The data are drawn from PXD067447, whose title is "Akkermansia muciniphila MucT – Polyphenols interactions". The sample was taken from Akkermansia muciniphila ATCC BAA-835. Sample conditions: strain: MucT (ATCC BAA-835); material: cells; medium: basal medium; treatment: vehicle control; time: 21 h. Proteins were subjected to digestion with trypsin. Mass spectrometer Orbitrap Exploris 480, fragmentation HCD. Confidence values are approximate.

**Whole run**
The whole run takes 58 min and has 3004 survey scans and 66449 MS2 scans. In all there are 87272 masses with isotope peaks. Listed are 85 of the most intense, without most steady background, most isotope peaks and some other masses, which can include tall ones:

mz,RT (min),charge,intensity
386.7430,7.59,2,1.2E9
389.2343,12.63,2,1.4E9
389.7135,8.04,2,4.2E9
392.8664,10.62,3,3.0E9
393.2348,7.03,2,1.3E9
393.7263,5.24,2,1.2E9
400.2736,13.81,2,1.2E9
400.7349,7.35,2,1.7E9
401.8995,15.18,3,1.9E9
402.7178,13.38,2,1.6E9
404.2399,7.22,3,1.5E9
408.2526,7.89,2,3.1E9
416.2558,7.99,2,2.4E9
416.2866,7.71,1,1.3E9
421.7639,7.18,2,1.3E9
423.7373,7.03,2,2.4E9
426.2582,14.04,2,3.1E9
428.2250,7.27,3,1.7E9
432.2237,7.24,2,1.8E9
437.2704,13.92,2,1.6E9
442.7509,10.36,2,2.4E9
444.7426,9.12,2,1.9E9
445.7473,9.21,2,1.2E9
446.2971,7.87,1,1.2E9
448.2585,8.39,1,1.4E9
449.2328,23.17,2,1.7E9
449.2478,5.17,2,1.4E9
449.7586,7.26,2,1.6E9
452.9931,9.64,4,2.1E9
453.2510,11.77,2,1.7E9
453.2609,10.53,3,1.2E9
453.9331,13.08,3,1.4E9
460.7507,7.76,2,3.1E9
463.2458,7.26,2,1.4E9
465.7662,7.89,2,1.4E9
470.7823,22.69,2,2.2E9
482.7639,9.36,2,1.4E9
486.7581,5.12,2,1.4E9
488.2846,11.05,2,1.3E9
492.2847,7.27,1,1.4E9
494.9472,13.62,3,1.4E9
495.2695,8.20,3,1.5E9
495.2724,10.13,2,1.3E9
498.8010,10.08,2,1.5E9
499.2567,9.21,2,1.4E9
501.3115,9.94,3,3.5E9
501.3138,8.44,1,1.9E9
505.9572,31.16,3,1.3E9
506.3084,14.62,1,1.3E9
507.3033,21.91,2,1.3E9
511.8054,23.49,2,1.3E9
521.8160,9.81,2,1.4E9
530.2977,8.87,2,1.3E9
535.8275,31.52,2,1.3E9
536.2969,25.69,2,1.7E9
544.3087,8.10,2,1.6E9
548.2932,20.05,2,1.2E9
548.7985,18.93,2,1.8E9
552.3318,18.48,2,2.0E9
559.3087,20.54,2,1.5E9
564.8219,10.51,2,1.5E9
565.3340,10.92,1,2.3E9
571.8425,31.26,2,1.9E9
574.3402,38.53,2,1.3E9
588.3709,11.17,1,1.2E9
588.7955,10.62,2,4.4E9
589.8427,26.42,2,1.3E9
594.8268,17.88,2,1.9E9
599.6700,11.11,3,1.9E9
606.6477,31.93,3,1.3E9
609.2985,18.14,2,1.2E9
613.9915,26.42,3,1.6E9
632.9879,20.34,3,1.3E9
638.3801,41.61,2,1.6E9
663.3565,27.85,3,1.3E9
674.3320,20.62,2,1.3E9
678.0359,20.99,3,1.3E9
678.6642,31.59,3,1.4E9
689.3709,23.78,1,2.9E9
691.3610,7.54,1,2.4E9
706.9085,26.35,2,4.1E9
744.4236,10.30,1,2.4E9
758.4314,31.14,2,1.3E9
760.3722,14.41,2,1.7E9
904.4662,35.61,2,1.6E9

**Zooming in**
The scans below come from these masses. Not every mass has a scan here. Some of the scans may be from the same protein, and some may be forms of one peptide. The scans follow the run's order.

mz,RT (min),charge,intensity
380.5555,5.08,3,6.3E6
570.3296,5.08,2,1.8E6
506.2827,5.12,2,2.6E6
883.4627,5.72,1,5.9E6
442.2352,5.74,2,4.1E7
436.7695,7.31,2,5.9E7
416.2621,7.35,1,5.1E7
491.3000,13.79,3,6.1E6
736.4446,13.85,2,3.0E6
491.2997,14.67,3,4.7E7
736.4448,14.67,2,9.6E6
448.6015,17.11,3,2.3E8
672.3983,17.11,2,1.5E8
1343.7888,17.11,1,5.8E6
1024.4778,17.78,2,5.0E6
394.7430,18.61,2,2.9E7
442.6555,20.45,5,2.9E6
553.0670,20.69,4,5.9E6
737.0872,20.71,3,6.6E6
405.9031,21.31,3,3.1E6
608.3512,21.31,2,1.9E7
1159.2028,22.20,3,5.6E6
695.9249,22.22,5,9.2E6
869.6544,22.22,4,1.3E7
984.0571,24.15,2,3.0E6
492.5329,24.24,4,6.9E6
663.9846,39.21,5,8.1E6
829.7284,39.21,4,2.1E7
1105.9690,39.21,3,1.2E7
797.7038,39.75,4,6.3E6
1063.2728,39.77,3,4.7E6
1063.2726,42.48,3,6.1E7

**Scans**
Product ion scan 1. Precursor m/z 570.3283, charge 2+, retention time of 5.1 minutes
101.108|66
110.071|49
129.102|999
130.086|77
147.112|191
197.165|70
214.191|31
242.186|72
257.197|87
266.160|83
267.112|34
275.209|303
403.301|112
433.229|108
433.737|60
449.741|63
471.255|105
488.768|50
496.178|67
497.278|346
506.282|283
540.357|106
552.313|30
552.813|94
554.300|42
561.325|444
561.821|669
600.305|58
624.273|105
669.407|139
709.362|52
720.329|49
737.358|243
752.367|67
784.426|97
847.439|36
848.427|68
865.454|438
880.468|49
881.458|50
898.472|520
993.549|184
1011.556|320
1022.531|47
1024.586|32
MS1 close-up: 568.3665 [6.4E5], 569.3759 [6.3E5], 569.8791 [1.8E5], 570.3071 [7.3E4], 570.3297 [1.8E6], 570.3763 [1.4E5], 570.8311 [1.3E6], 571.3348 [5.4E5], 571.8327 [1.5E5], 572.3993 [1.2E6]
Interpreted peaks:
- 147.112: y1 +K
- 275.209: y2 +K
- 403.301: y3 +K
- 540.357: y4 +H
- 669.407: y5 +E
- 784.426: y6 +D
- 898.472: y7 +N
- 449.741: y7^2
- 1011.556: y8 +I
- 506.282: y8^2
- 242.186: b2 +KI
- 471.255: b4 +ND
- 600.305: b5 +E
- 737.358: b6 +H
- 865.454: b7 +K
- 433.229: b7^2
- 993.549: b8 +K
- 497.278: b8^2
- 129.102: y1-H2O
- 130.086: y1-NH3
- 257.197: y2-H2O
- 880.468: y7-H2O
- 881.458: y7-NH3
- 720.329: b6-NH3
- 847.439: b7-H2O
- 848.427: b7-NH3
- 488.768: b8-NH3^2
- 101.108: a1
- 214.191: a2
- 709.362: a6
- 561.325: precursor-H2O^2
- 561.821: precursor-NH3^2
- 266.160: internal-HK
- 496.178: internal-NDEH
- 110.071: immonium H
Proposed peptide: KINDEHKKK
How sure: 99%
Runners-up: -
Protein: DNA-directed RNA polymerase subunit beta (rpoB, B2UQY2)

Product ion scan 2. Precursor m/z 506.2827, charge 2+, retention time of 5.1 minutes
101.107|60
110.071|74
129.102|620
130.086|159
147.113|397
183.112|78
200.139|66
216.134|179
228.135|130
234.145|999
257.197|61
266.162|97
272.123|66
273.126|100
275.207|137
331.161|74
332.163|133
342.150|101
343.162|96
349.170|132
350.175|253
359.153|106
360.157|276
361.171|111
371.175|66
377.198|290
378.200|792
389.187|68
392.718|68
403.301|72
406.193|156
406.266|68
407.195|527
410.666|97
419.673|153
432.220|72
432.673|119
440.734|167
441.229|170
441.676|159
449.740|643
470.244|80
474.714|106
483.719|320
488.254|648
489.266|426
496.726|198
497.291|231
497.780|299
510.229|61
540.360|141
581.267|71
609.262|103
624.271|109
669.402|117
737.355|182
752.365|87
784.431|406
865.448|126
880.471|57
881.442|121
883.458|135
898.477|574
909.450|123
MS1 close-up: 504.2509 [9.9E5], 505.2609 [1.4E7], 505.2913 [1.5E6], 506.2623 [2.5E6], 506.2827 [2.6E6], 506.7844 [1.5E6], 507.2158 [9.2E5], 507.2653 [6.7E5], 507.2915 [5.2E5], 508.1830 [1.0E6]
Relative to scan 1, the neutral mass is about 128.09 Da lighter. Recurring here: that scan's y1, y2, y3, y4, y5, y6, y7 and y7^2. Moved by the same mass: that scan's b4 to 343.162 (b3 here), b6 to 609.262 (b5 here), b7 to 737.355 (b6 here), b8 to 865.448 (b7 here).
Interpreted peaks:
- 147.113: y1 +K
- 275.207: y2 +K
- 403.301: y3 +K
- 540.360: y4 +H
- 669.402: y5 +E
- 784.431: y6 +D
- 392.718: y6^2
- 898.477: y7 +N
- 449.740: y7^2
- 228.135: b2 +IN
- 343.162: b3 +D
- 609.262: b5 +EH
- 737.355: b6 +K
- 865.448: b7 +K
- 129.102: y1-H2O
- 130.086: y1-NH3
- 257.197: y2-H2O
- 881.442: y7-NH3
- 440.734: y7-H2O^2
- 441.229: y7-NH3^2
- 200.139: a2
- 581.267: a5
- 510.229: internal-DEHK
- 101.107: immonium K
- 110.071: immonium H
Proposed peptide: INDEHKKK
How sure: 99%
Runners-up: -
Protein: DNA-directed RNA polymerase subunit beta (rpoB, B2UQY2)

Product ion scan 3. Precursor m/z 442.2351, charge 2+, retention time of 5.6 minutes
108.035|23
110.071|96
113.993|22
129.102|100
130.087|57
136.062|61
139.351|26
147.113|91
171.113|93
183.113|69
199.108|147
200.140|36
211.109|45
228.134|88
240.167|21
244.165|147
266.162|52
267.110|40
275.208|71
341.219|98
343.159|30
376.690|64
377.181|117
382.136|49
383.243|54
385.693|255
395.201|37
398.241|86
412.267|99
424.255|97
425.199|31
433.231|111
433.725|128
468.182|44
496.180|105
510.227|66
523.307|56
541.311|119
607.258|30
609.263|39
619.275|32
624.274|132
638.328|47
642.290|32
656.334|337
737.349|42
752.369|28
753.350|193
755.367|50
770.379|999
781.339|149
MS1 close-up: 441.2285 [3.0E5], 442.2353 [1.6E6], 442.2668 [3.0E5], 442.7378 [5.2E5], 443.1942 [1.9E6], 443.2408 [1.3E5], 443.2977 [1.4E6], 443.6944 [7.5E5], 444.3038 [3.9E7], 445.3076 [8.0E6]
Relative to scan 2, this peptide measures about 128.10 Da lighter. Shared peaks include that scan's b2, b3, b5, b6, y1 and y2. Shifted by that mass, divided by the ion's charge: scan 2's y4 to 412.267 (y3 here), y5 to 541.311 (y4 here), y6 to 656.334 (y5 here), y7 to 770.379 (y6 here), y7^2 to 385.693 (y6^2 here).
Interpreted peaks:
- 147.113: y1 +K
- 275.208: y2 +K
- 412.267: y3 +H
- 541.311: y4 +E
- 656.334: y5 +D
- 770.379: y6 +N
- 385.693: y6^2
- 228.134: b2 +IN
- 343.159: b3 +D
- 609.263: b5 +EH
- 737.349: b6 +K
- 129.102: y1-H2O
- 130.087: y1-NH3
- 638.328: y5-H2O
- 752.369: y6-H2O
- 753.350: y6-NH3
- 376.690: y6-H2O^2
- 377.181: y6-NH3^2
- 211.109: b2-NH3
- 200.140: a2
- 433.231: precursor-H2O^2
- 433.725: precursor-NH3^2
- 266.162: internal-HK
- 267.110: internal-EH
- 382.136: internal-DEH
- 395.201: internal-EHK
- 496.180: internal-NDEH
- 510.227: internal-DEHK
- 110.071: immonium H
Proposed peptide: INDEHKK
How sure: 99%
Runners-up: -
Protein: DNA-directed RNA polymerase subunit beta (rpoB, B2UQY2)

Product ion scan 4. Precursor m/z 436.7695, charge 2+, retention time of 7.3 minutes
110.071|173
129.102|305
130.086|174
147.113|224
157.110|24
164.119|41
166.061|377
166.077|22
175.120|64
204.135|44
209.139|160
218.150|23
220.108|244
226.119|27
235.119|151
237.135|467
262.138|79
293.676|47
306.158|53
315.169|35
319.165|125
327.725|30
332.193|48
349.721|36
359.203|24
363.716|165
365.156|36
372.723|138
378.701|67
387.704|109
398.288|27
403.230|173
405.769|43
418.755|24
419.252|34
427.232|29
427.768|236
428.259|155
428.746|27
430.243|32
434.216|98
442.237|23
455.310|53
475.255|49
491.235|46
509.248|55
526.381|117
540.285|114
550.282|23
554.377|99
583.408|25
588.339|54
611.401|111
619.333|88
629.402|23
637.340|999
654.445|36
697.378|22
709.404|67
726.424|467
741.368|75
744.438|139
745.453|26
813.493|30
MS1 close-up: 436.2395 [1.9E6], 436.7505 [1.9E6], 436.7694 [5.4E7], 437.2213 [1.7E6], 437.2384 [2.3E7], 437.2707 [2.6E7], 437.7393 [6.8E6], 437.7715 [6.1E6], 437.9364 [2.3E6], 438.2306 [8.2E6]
Interpreted peaks:
- 147.113: y1 +K
- 262.138: y2 +D
- 319.165: y3 +G
- 475.255: y5 +GV
- 588.339: y6 +L
- 398.288: b3 +RKL
- 455.310: b4 +G
- 554.377: b5 +V
- 611.401: b6 +G
- 726.424: b7 +D
- 363.716: b7^2
- 129.102: y1-H2O
- 130.086: y1-NH3
- 709.404: b7-NH3
- 526.381: a5
- 583.408: a6
- 427.768: precursor-H2O^2
- 428.259: precursor-NH3^2
Proposed peptide: RKLGVGDK
How sure: 99%
Runners-up: -
Protein: DNA-directed RNA polymerase subunit beta (rpoB, B2UQY2)

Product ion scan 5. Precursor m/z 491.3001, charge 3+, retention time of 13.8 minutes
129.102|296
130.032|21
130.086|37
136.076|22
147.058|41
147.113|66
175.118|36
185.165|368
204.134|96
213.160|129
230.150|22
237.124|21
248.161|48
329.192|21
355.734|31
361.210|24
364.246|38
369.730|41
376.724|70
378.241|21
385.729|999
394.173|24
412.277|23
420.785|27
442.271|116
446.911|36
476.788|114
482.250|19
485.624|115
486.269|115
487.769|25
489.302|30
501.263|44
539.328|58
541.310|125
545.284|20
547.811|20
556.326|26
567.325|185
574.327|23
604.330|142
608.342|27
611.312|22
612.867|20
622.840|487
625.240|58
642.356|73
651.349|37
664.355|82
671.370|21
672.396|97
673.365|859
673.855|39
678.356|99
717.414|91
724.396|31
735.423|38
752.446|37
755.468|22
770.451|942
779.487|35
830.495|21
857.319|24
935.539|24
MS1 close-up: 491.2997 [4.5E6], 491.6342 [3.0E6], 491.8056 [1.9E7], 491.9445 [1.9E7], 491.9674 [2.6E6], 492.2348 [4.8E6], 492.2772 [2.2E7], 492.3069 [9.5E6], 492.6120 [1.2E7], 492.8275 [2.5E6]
Interpreted peaks:
- 147.113: y1 +K
- 248.161: y2 +T
- 489.302: y4 +QL
- 604.330: y5 +D
- 717.414: y6 +I
- 830.495: y7 +L
- 672.396: y11^2
- 129.102: b2^2 +KK
- 755.468: b6
- 378.241: b6^2
- 556.326: b9^2 +IDQ
- 612.867: b10^2 +L
- 130.086: y1-NH3
- 230.150: y2-H2O
- 369.730: b6-NH3^2
- 547.811: b9-NH3^2
- 485.624: precursor-NH3^3
Proposed peptide: KKKEQLIDQLTK
How sure: 99%
Runners-up: -
Protein: DNA-directed RNA polymerase subunit beta (rpoB, B2UQY2)

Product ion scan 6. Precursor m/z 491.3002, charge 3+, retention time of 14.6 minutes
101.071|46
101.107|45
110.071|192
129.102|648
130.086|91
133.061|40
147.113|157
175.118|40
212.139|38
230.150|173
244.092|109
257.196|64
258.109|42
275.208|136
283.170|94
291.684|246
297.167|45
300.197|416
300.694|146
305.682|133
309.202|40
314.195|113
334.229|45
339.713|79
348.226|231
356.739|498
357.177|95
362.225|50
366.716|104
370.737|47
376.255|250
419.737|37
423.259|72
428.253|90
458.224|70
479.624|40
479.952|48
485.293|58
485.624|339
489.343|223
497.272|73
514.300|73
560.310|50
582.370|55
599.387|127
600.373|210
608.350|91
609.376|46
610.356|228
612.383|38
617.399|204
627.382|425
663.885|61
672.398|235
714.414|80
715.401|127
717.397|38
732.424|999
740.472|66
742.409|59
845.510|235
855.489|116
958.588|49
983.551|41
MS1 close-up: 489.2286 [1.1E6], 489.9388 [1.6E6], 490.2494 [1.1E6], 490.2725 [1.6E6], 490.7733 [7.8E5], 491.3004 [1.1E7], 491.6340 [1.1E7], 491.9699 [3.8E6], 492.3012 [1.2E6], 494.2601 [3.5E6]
Interpreted peaks:
- 147.113: y1 +K
- 275.208: y2 +K
- 376.255: y3 +T
- 489.343: y4 +L
- 617.399: y5 +Q
- 309.202: y5^2
- 732.424: y6 +D
- 366.716: y6^2
- 845.510: y7 +I
- 423.259: y7^2
- 958.588: y8 +L
- 608.350: y10^2 +EQ
- 672.398: y11^2 +K
- 257.196: b2 +KK
- 129.102: b2^2
- 514.300: b4 +EQ
- 627.382: b5 +L
- 314.195: b5^2
- 740.472: b6 +I
- 370.737: b6^2
- 855.489: b7 +D
- 428.253: b7^2
- 983.551: b8 +Q
- 130.086: y1-NH3
- 599.387: y5-H2O
- 600.373: y5-NH3
- 300.197: y5-H2O^2
- 714.414: y6-H2O
- 715.401: y6-NH3
- 663.885: y11-NH3^2
- 497.272: b4-NH3
- 609.376: b5-H2O
- 610.356: b5-NH3
- 305.682: b5-NH3^2
- 362.225: b6-NH3^2
- 419.737: b7-NH3^2
- 101.107: a1
- 485.293: precursor-H2O^3
- 485.624: precursor-NH3^3
- 212.139: internal-TK-H2O
- 230.150: internal-TK
- 244.092: internal-DQ
- 258.109: internal-EQ
- 357.177: internal-IDQ
- 458.224: internal-DQLT
- 101.071: immonium Q
Proposed peptide: KKEQLIDQLTKK
How sure: 99%
Runners-up: -
Protein: DNA-directed RNA polymerase subunit beta (rpoB, B2UQY2)

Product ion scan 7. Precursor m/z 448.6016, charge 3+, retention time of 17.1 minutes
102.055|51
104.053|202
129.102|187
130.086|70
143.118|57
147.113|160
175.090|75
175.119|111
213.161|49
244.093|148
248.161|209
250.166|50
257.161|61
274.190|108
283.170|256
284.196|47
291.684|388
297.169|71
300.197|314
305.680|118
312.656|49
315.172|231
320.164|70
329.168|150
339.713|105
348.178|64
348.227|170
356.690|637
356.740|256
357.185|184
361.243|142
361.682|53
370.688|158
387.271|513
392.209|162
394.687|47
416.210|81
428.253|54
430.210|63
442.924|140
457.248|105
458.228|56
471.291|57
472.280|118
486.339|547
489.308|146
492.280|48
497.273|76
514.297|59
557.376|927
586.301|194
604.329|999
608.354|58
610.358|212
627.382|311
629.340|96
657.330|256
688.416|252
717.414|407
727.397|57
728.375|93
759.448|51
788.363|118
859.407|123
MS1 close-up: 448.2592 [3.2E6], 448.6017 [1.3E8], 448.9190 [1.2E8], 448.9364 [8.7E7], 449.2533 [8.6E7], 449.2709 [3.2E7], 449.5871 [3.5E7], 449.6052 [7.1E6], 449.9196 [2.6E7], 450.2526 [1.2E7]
Against scan 5, the neutral mass is about 128.10 Da lighter. The peaks in common include scan 5's b2^2, y1, y2, y4, y5 and y6. Moved by the same mass, divided by the ion's charge: that scan's b6 to 627.382 (b5 here), b9^2 to 492.280 (b8^2 here), y11^2 to 608.354 (y10^2 here).
Interpreted peaks:
- 147.113: y1 +K
- 248.161: y2 +T
- 361.243: y3 +L
- 489.308: y4 +Q
- 604.329: y5 +D
- 717.414: y6 +I
- 608.354: y10^2
- 129.102: b2^2 +KK
- 514.297: b4 +EQ
- 627.382: b5 +L
- 428.253: b7^2 +ID
- 492.280: b8^2 +Q
- 130.086: y1-NH3
- 471.291: y4-H2O
- 472.280: y4-NH3
- 497.273: b4-NH3
- 610.358: b5-NH3
- 305.680: b5-NH3^2
- 442.924: precursor-NH3^3
- 458.228: internal-DQLT
- 102.055: immonium E
Proposed peptide: KKEQLIDQLTK
How sure: 99%
Runners-up: -
Protein: DNA-directed RNA polymerase subunit beta (rpoB, B2UQY2)
Apparently also in the isolation window: GRKDEAMAVLVR (3+, m/z 448.92): y1 175.119, y2 274.190, y3 387.271, y4 486.339, y5 557.376, b6 657.330, y6 688.416, b8 859.407

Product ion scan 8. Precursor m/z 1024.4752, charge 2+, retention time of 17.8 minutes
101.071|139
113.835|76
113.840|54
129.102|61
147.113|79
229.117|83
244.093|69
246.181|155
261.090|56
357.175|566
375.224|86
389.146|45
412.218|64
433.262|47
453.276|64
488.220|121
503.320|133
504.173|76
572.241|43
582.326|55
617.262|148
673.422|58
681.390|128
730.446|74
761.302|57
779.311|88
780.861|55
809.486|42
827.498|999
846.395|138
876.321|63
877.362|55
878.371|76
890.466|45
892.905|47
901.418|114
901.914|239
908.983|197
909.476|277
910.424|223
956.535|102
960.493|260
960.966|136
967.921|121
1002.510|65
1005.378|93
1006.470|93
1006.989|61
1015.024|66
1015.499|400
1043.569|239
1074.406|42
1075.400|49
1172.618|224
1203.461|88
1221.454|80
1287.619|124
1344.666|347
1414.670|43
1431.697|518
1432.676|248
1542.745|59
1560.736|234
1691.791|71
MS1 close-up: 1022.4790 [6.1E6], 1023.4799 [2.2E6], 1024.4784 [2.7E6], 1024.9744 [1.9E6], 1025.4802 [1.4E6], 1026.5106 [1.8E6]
Interpreted peaks:
- 147.113: y1 +K
- 246.181: y2 +V
- 375.224: y3 +E
- 503.320: y4 +K
- 673.422: y6 +GL
- 730.446: y7 +G
- 827.498: y8 +P
- 956.535: y9 +E
- 1043.569: y10 +S
- 1172.618: y11 +E
- 1287.619: y12 +D
- 1344.666: y13 +G
- 1431.697: y14 +S
- 1560.736: y15 +E
- 780.861: y15^2
- 1691.791: y16 +M
- 846.395: y16^2
- 910.424: y17^2 +Q
- 967.921: y18^2 +D
- 229.117: b2 +LD
- 357.175: b3 +Q
- 488.220: b4 +M
- 617.262: b5 +E
- 761.302: b7 +SG
- 1005.378: b9 +DE
- 1221.454: b11 +SE
- 129.102: y1-H2O
- 809.486: y8-H2O
- 1414.670: y14-NH3
- 1542.745: y15-H2O
- 901.418: y17-H2O^2
- 901.914: y17-NH3^2
- 1074.406: b10-H2O
- 1075.400: b10-NH3
- 1203.461: b11-H2O
- 244.093: internal-DQ
- 261.090: internal-ME
- 389.146: internal-QME
- 504.173: internal-DQME
- 582.326: internal-PGGLKE
- 101.071: immonium Q
Proposed peptide: LDQMESGDESEPGGLKEVK
How sure: 99%
Runners-up: -
Protein: DNA-directed RNA polymerase subunit beta (rpoB, B2UQY2)

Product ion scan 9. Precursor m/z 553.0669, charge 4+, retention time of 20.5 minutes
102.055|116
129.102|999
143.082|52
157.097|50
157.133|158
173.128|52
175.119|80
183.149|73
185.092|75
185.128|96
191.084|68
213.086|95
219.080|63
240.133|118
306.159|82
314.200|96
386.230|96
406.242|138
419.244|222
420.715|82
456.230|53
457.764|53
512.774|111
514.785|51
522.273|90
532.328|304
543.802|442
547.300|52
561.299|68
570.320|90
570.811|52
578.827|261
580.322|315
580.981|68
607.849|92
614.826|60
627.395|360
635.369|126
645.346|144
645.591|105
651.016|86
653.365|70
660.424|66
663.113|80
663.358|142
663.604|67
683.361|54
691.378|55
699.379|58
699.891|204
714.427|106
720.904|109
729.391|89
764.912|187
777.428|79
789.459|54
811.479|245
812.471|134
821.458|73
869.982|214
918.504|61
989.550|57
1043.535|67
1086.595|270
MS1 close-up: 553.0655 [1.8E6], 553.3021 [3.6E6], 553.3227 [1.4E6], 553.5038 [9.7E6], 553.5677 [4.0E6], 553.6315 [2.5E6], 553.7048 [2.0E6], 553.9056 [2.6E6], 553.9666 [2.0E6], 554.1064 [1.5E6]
Interpreted peaks:
- 627.395: y5
- 314.200: y5^2
- 714.427: y6 +S
- 811.479: y7 +P
- 406.242: y7^2
- 457.764: b8^2
- 578.827: b10^2 +IE
- 635.369: b11^2 +I
- 699.891: b12^2 +E
- 129.102: y1-H2O
- 570.320: b10-NH3^2
- 691.378: b12-NH3^2
- 102.055: immonium E
Proposed peptide: KLALVHDHIEIEPSPIRNK
How sure: 90%
Runners-up: -
Protein: DNA-directed RNA polymerase subunit beta (rpoB, B2UQY2)
Apparently also in the isolation window: LAKEQNKPDPLANEKPAEEKLLMR (5+, m/z 553.30): y1 175.119, b2 185.128, y2 306.159, y3 419.244, y4 532.328, y5 660.424, y6 789.459, y7 918.504, y8 989.550, y9 1086.595

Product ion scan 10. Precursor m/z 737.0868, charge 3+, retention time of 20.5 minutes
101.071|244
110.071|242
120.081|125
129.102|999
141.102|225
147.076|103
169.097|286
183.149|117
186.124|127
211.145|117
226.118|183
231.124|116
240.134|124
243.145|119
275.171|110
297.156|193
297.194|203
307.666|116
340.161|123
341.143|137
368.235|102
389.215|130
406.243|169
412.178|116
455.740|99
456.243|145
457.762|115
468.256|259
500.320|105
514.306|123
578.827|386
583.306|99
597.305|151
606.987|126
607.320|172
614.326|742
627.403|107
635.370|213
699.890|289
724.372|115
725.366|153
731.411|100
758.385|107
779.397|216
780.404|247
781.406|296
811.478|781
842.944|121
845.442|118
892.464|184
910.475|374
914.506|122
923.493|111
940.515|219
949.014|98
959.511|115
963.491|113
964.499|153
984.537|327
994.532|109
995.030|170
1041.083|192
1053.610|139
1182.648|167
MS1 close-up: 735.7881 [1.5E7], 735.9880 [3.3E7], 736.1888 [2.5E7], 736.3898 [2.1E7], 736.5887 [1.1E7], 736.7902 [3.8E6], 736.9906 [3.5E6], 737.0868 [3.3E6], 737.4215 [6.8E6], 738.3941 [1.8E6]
Same neutral mass as scan 9, in a different charge state and at about the same time. The peaks in common include scan 9's b8^2, b10^2, b11^2, b12^2, y7 and y7^2.
Interpreted peaks:
- 811.478: y7
- 406.243: y7^2
- 940.515: y8 +E
- 1053.610: y9 +I
- 1182.648: y10 +E
- 842.944: y14^2
- 949.014: y16^2 +LV
- 984.537: y17^2 +A
- 1041.083: y18^2 +L
- 457.762: b8^2
- 514.306: b9^2 +I
- 578.827: b10^2 +E
- 635.370: b11^2 +I
- 699.890: b12^2 +E
- 129.102: y1-H2O
- 243.145: y2-H2O
- 923.493: y8-NH3
- 731.411: precursor-NH3^3
- 110.071: immonium H
Proposed peptide: KLALVHDHIEIEPSPIRNK
How sure: 99%
Runners-up: -
Protein: DNA-directed RNA polymerase subunit beta (rpoB, B2UQY2)

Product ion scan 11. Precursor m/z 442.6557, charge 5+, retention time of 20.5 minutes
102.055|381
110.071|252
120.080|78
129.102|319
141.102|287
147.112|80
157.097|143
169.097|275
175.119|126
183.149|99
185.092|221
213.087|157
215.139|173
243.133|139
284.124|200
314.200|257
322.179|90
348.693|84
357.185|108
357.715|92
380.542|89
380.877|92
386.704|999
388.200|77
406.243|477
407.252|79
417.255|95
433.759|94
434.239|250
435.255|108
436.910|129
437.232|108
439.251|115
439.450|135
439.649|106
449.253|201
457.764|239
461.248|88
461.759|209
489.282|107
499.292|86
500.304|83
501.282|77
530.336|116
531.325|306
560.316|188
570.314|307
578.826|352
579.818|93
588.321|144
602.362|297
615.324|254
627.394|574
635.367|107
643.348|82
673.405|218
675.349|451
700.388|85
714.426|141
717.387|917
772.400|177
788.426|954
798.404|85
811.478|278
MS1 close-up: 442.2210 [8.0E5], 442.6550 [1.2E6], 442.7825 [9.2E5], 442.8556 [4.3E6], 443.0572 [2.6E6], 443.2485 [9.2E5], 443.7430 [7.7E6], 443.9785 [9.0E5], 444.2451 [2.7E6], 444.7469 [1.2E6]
Same neutral mass as scan 10, at another charge and at about the same time. Shared peaks include that scan's b8^2, b10^2, b11^2, y7 and y7^2.
Interpreted peaks:
- 147.112: y1 +K
- 417.255: y3 +RN
- 530.336: y4 +I
- 627.394: y5 +P
- 314.200: y5^2
- 714.426: y6 +S
- 357.715: y6^2
- 811.478: y7 +P
- 406.243: y7^2
- 457.764: b8^2
- 578.826: b10^2 +IE
- 635.367: b11^2 +I
- 129.102: y1-H2O
- 461.759: y8-H2O^2
- 449.253: b8-NH3^2
- 570.314: b10-NH3^2
- 439.251: precursor-NH3^5
- 102.055: immonium E
- 110.071: immonium H
- 439.450: precursor-NH3^5 isotope
- 439.649: precursor-NH3^5 2nd isotope
Proposed peptide: KLALVHDHIEIEPSPIRNK
How sure: 99%
Runners-up: -
Protein: DNA-directed RNA polymerase subunit beta (rpoB, B2UQY2)

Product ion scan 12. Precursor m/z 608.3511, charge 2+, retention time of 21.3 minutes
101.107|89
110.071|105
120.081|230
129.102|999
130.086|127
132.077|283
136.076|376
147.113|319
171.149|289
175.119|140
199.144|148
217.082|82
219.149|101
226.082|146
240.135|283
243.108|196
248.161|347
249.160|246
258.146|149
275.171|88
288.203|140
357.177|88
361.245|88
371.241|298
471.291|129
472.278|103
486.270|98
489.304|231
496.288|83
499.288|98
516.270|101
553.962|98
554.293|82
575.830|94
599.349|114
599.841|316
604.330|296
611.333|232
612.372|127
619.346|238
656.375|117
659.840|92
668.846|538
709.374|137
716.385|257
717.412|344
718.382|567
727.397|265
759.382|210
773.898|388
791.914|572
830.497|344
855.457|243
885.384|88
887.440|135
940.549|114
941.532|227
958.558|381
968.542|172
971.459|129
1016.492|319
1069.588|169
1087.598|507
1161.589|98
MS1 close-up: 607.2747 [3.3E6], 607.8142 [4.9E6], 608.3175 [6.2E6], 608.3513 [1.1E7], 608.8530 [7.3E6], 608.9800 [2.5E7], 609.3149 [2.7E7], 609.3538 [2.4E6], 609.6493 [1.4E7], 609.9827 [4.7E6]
Compared with scan 7, this peptide measures about 128.10 Da lighter. The peaks in common include that scan's y1, y2, y3, y4, y5 and y6. Shifted by that mass: that scan's b5 to 499.288 (b4 here).
Interpreted peaks:
- 147.113: y1 +K
- 248.161: y2 +T
- 361.245: y3 +L
- 489.304: y4 +Q
- 604.330: y5 +D
- 717.412: y6 +I
- 830.497: y7 +L
- 958.558: y8 +Q
- 1087.598: y9 +E
- 258.146: b2 +KE
- 499.288: b4 +QL
- 612.372: b5 +I
- 727.397: b6 +D
- 855.457: b7 +Q
- 968.542: b8 +L
- 1069.588: b9 +T
- 129.102: y1-H2O
- 130.086: y1-NH3
- 471.291: y4-H2O
- 472.278: y4-NH3
- 940.549: y8-H2O
- 941.532: y8-NH3
- 240.135: b2-H2O
- 101.107: a1
- 599.349: precursor-H2O^2
- 599.841: precursor-NH3^2
- 357.177: internal-IDQ
Proposed peptide: KEQLIDQLTK
How sure: 99%
Runners-up: -
Protein: DNA-directed RNA polymerase subunit beta (rpoB, B2UQY2)
Apparently also in the isolation window: VVEQCGLDPVR (2+, m/z 607.81): y1 175.119, b2 199.144, y3 371.241, y4 486.270, y6 656.375, y7 759.382, y8 887.440

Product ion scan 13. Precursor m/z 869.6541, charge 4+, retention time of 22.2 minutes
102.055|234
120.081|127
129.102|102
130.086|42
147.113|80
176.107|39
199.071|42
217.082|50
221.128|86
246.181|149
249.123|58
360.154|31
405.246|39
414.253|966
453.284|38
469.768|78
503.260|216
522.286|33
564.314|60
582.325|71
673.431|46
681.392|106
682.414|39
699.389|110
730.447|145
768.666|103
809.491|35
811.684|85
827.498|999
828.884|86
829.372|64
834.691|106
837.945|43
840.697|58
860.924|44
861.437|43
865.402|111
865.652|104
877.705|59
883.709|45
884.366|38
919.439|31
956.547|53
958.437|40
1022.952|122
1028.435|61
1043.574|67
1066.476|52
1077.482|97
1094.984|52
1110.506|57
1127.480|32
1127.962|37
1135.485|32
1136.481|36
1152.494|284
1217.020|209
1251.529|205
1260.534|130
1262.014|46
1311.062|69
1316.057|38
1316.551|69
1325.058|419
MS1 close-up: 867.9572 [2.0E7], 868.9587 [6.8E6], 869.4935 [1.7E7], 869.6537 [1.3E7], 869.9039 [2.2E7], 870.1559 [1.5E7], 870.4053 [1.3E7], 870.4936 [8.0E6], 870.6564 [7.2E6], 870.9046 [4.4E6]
Compared with scan 8, this peptide measures about 1427.65 Da heavier. Shared peaks include that scan's y1, y2, y6, y7, y8, y9 and y10.
Interpreted peaks:
- 147.113: y1 +K
- 246.181: y2 +V
- 673.431: y6
- 730.447: y7 +G
- 827.498: y8 +P
- 414.253: y8^2
- 956.547: y9 +E
- 1043.574: y10 +S
- 522.286: y10^2
- 249.123: b2 +FT
- 1135.485: b9
- 828.884: b13^2
- 958.437: b15^2 +QM
- 1022.952: b16^2 +E
- 1066.476: b17^2 +S
- 1094.984: b18^2 +G
- 1152.494: b19^2 +D
- 768.666: b19^3
- 1217.020: b20^2 +E
- 811.684: b20^3
- 1260.534: b21^2 +S
- 840.697: b21^3
- 1325.058: b22^2 +E
- 883.709: b22^3
- 1077.482: b28^3
- 1110.506: b29^3 +V
- 129.102: y1-H2O
- 130.086: y1-NH3
- 809.491: y8-H2O
- 405.246: y8-H2O^2
- 469.768: y9-H2O^2
- 360.154: b3-H2O
- 1251.529: b21-H2O^2
- 1316.057: b22-H2O^2
- 1316.551: b22-NH3^2
- 221.128: a2
- 865.402: precursor-NH3^4
- 199.071: internal-ES-H2O
- 217.082: internal-ES
- 453.284: internal-PGGLK
- 582.325: internal-PGGLKE
- 102.055: immonium E
- 120.081: immonium F
- 865.652: precursor-NH3^4 isotope
- 1136.481: b9 isotope
Proposed peptide: FTELDDEREHRLDQMESGDESEPGGLKEVK
How sure: 99%
Runners-up: -
Protein: DNA-directed RNA polymerase subunit beta (rpoB, B2UQY2)

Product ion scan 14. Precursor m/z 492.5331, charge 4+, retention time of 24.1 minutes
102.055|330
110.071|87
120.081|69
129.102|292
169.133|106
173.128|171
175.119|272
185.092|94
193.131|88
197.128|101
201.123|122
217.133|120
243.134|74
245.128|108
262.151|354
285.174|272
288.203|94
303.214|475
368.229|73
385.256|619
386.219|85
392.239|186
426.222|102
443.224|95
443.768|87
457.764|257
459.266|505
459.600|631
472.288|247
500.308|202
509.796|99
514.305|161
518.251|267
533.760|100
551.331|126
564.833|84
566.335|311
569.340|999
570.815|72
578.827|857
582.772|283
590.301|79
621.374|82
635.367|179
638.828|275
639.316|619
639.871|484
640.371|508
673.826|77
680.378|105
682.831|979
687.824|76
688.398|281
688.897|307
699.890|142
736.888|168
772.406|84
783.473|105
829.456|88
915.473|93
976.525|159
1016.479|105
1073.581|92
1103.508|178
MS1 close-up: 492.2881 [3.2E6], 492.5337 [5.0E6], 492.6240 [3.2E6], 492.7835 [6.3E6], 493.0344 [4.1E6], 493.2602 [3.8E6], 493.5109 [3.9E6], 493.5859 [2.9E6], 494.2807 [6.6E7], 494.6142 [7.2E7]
Compared with scan 9, the neutral mass is about 242.14 Da lighter. The peaks in common include that scan's b8^2, b10^2, b11^2 and b12^2. Shifted by that mass, divided by the ion's charge: that scan's y5 to 385.256 (y3 here), y5^2 to 193.131 (y3^2 here), y6 to 472.288 (y4 here), y7 to 569.340 (y5 here), y7^2 to 285.174 (y5^2 here).
Interpreted peaks:
- 175.119: y1 +R
- 288.203: y2 +I
- 385.256: y3 +P
- 193.131: y3^2
- 472.288: y4 +S
- 569.340: y5 +P
- 285.174: y5^2
- 457.764: b8^2
- 514.305: b9^2 +I
- 578.827: b10^2 +E
- 386.219: b10^3
- 635.367: b11^2 +I
- 699.890: b12^2 +E
- 368.229: y3-NH3
- 551.331: y5-H2O
- 680.378: y6-H2O
- 102.055: immonium E
- 110.071: immonium H
Proposed peptide: KLALVHDHIEIEPSPIR
How sure: 99%
Runners-up: -
Protein: DNA-directed RNA polymerase subunit beta (rpoB, B2UQY2)

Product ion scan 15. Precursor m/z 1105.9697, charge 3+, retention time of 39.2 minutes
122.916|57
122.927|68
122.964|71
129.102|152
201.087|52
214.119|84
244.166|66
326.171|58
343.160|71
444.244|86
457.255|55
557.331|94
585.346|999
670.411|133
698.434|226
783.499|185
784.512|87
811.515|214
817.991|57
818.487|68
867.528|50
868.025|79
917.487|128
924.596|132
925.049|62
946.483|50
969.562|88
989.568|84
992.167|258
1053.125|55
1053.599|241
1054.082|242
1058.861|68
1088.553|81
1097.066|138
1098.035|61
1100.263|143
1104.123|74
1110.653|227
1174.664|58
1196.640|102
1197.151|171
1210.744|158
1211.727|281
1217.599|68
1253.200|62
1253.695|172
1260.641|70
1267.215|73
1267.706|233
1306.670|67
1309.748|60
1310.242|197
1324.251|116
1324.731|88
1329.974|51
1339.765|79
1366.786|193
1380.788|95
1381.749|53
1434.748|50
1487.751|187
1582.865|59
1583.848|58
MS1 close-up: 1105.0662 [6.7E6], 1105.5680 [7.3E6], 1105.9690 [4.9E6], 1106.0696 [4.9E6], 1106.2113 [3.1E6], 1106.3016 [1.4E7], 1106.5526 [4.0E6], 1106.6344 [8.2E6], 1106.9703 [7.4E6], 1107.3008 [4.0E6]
Interpreted peaks:
- 585.346: y5
- 698.434: y6 +I
- 811.515: y7 +I
- 924.596: y8 +I
- 1110.653: y10 +GE
- 1211.727: y11 +T
- 1339.765: y12 +Q
- 1582.865: y14 +NE
- 1053.599: y19^2
- 1267.215: y23^2
- 444.244: b4
- 557.331: b5 +I
- 670.411: b6 +L
- 783.499: b7 +L
- 969.562: b9 +GE
- 1210.744: b11 +KI
- 817.991: b15^2
- 867.528: b16^2 +V
- 1196.640: b22^2
- 1253.200: b23^2 +I
- 1309.748: b24^2 +I
- 129.102: y1-H2O
- 326.171: internal-PLD
- 818.487: b15^2 isotope
- 868.025: b16^2 isotope
- 1197.151: b22^2 isotope
- 1253.695: b23^2 isotope
Proposed peptide: KLSDILLGEKIPLDVVNEQTGEIIIPANRK
How sure: 99%
Runners-up: -
Protein: DNA-directed RNA polymerase subunit beta (rpoB, B2UQY2)
Apparently also in the isolation window: AAAEPDNKELQEQLAQFSKEAAEQQVALCR (3+, m/z 1105.88): b3 214.119, b4 343.160, y8 946.483, y10 1088.553, y11 1217.599

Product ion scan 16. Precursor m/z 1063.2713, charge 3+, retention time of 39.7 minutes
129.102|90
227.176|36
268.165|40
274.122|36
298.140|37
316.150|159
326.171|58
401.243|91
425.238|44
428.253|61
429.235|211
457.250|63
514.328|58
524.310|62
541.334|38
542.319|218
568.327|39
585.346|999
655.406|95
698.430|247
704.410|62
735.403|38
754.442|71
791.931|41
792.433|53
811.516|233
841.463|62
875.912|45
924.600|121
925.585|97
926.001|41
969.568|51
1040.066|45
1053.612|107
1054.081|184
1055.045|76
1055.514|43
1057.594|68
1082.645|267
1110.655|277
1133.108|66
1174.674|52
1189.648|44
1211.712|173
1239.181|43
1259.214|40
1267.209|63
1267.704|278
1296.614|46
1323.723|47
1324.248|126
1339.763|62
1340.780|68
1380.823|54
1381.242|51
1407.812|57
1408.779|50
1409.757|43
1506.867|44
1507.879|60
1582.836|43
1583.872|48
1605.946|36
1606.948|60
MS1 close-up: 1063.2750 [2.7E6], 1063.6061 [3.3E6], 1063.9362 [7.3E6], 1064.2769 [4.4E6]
Compared with scan 15, this peptide measures about 128.10 Da lighter. Shared peaks include that scan's y5, y6, y7, y8, y10, y11, y12 and y23^2. Moved by the same mass: scan 15's b4 to 316.150 (b3 here), b5 to 429.235 (b4 here), b6 to 542.319 (b5 here), b7 to 655.406 (b6 here), b9 to 841.463 (b8 here).
Interpreted peaks:
- 585.346: y5
- 698.430: y6 +I
- 811.516: y7 +I
- 924.600: y8 +I
- 1110.655: y10 +GE
- 1211.712: y11 +T
- 1339.763: y12 +Q
- 791.931: y14^2 +NE
- 1267.209: y23^2
- 316.150: b3 +LSD
- 429.235: b4 +I
- 542.319: b5 +L
- 655.406: b6 +L
- 841.463: b8 +GE
- 969.568: b9 +K
- 1082.645: b10 +I
- 1407.812: b13 +PLD
- 704.410: b13^2
- 1506.867: b14 +V
- 1605.946: b15 +V
- 129.102: y1-H2O
- 568.327: y5-NH3
- 298.140: b3-H2O
- 524.310: b5-H2O
- 401.243: a4
- 1057.594: precursor-NH3^3
- 227.176: internal-IL
- 326.171: internal-PLD
- 425.238: internal-PLDV
- 428.253: internal-LGEK
- 792.433: y14^2 isotope
- 1507.879: b14 isotope
- 1606.948: b15 isotope
Proposed peptide: LSDILLGEKIPLDVVNEQTGEIIIPANRK
How sure: 99%
Runners-up: -
Protein: DNA-directed RNA polymerase subunit beta (rpoB, B2UQY2)

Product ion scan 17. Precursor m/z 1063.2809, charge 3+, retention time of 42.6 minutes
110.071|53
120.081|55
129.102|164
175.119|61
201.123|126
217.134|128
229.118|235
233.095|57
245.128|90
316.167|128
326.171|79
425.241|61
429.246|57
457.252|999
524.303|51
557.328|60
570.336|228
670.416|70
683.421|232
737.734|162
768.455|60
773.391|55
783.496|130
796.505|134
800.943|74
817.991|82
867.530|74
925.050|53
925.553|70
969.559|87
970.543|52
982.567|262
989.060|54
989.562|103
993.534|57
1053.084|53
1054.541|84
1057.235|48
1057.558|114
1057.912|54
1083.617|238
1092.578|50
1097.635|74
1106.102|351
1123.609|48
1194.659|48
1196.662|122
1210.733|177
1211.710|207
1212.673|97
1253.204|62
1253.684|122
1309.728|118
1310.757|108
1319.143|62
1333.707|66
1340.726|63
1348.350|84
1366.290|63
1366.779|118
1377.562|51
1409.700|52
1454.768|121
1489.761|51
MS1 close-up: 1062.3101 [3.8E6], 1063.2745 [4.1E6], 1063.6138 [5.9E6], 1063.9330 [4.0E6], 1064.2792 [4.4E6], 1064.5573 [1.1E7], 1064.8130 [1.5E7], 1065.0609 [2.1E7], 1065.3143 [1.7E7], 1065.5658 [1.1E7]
Compared with scan 15, the neutral mass is about 128.07 Da lighter. Recurring here: that scan's b7, b9, b11, b15^2, b16^2, b22^2, b23^2 and b24^2. Shifted by that mass: scan 15's y10 to 982.567 (y9 here), y14 to 1454.768 (y13 here).
Interpreted peaks:
- 175.119: y1 +R
- 457.252: y4 +PAN
- 570.336: y5 +I
- 683.421: y6 +I
- 796.505: y7 +I
- 925.553: y8 +E
- 982.567: y9 +G
- 1083.617: y10 +T
- 1340.726: y12 +EQ
- 1454.768: y13 +N
- 557.328: b5
- 670.416: b6 +L
- 783.496: b7 +L
- 969.559: b9 +GE
- 1097.635: b10 +K
- 1210.733: b11 +I
- 768.455: b14^2 +PLD
- 817.991: b15^2 +V
- 867.530: b16^2 +V
- 989.060: b18^2 +NE
- 1053.084: b19^2 +Q
- 1196.662: b22^2 +TGE
- 1253.204: b23^2 +I
- 1309.728: b24^2 +I
- 1366.290: b25^2 +I
- 1194.659: y11-NH3
- 1123.609: b21-NH3^2
- 201.123: internal-LS
- 229.118: internal-DI
- 326.171: internal-PLD
- 425.241: internal-PLDV
- 989.562: b18^2 isotope
Proposed peptide: KLSDILLGEKIPLDVVNEQTGEIIIPANR
How sure: 90%
Runners-up: -
Protein: DNA-directed RNA polymerase subunit beta (rpoB, B2UQY2)

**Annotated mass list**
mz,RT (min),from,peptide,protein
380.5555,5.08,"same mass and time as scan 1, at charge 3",KINDEHKKK,rpoB
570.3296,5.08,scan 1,KINDEHKKK,rpoB
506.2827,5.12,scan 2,INDEHKKK,rpoB
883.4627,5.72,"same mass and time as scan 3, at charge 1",INDEHKK,rpoB
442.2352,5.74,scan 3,INDEHKK,rpoB
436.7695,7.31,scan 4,RKLGVGDK,rpoB
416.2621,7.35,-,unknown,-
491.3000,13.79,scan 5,KKKEQLIDQLTK,rpoB
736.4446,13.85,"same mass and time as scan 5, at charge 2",KKKEQLIDQLTK,rpoB
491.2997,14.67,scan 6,KKEQLIDQLTKK,rpoB
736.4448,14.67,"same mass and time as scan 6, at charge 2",KKEQLIDQLTKK,rpoB
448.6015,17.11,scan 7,KKEQLIDQLTK,rpoB
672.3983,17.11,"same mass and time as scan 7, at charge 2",KKEQLIDQLTK,rpoB
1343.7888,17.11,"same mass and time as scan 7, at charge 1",KKEQLIDQLTK,rpoB
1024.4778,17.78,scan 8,LDQMESGDESEPGGLKEVK,rpoB
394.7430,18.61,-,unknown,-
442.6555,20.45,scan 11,KLALVHDHIEIEPSPIRNK,rpoB
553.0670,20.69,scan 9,KLALVHDHIEIEPSPIRNK,rpoB
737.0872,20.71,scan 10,KLALVHDHIEIEPSPIRNK,rpoB
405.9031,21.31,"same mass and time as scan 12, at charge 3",KEQLIDQLTK,rpoB
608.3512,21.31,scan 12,KEQLIDQLTK,rpoB
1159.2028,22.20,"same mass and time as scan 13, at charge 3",FTELDDEREHRLDQMESGDESEPGGLKEVK,rpoB
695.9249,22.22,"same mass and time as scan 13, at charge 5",FTELDDEREHRLDQMESGDESEPGGLKEVK,rpoB
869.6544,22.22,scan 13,FTELDDEREHRLDQMESGDESEPGGLKEVK,rpoB
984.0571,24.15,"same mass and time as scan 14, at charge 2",KLALVHDHIEIEPSPIR,rpoB
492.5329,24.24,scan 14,KLALVHDHIEIEPSPIR,rpoB
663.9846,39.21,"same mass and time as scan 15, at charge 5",KLSDILLGEKIPLDVVNEQTGEIIIPANRK,rpoB
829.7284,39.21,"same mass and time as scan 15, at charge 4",KLSDILLGEKIPLDVVNEQTGEIIIPANRK,rpoB
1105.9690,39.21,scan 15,KLSDILLGEKIPLDVVNEQTGEIIIPANRK,rpoB
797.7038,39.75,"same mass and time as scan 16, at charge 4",LSDILLGEKIPLDVVNEQTGEIIIPANRK,rpoB
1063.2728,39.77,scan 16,LSDILLGEKIPLDVVNEQTGEIIIPANRK,rpoB
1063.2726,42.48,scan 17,KLSDILLGEKIPLDVVNEQTGEIIIPANR,rpoB

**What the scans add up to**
- Scans 1, 2, 3, 4, 5, 6, 7, 8, 9, 10, 11, 12, 13, 14, 15, 16 and 17: 15 peptides of DNA-directed RNA polymerase subunit beta (rpoB, B2UQY2). These scans cover residues 906-954, 962-980, 992-1021 and 1028-1035 of its 1312 residues.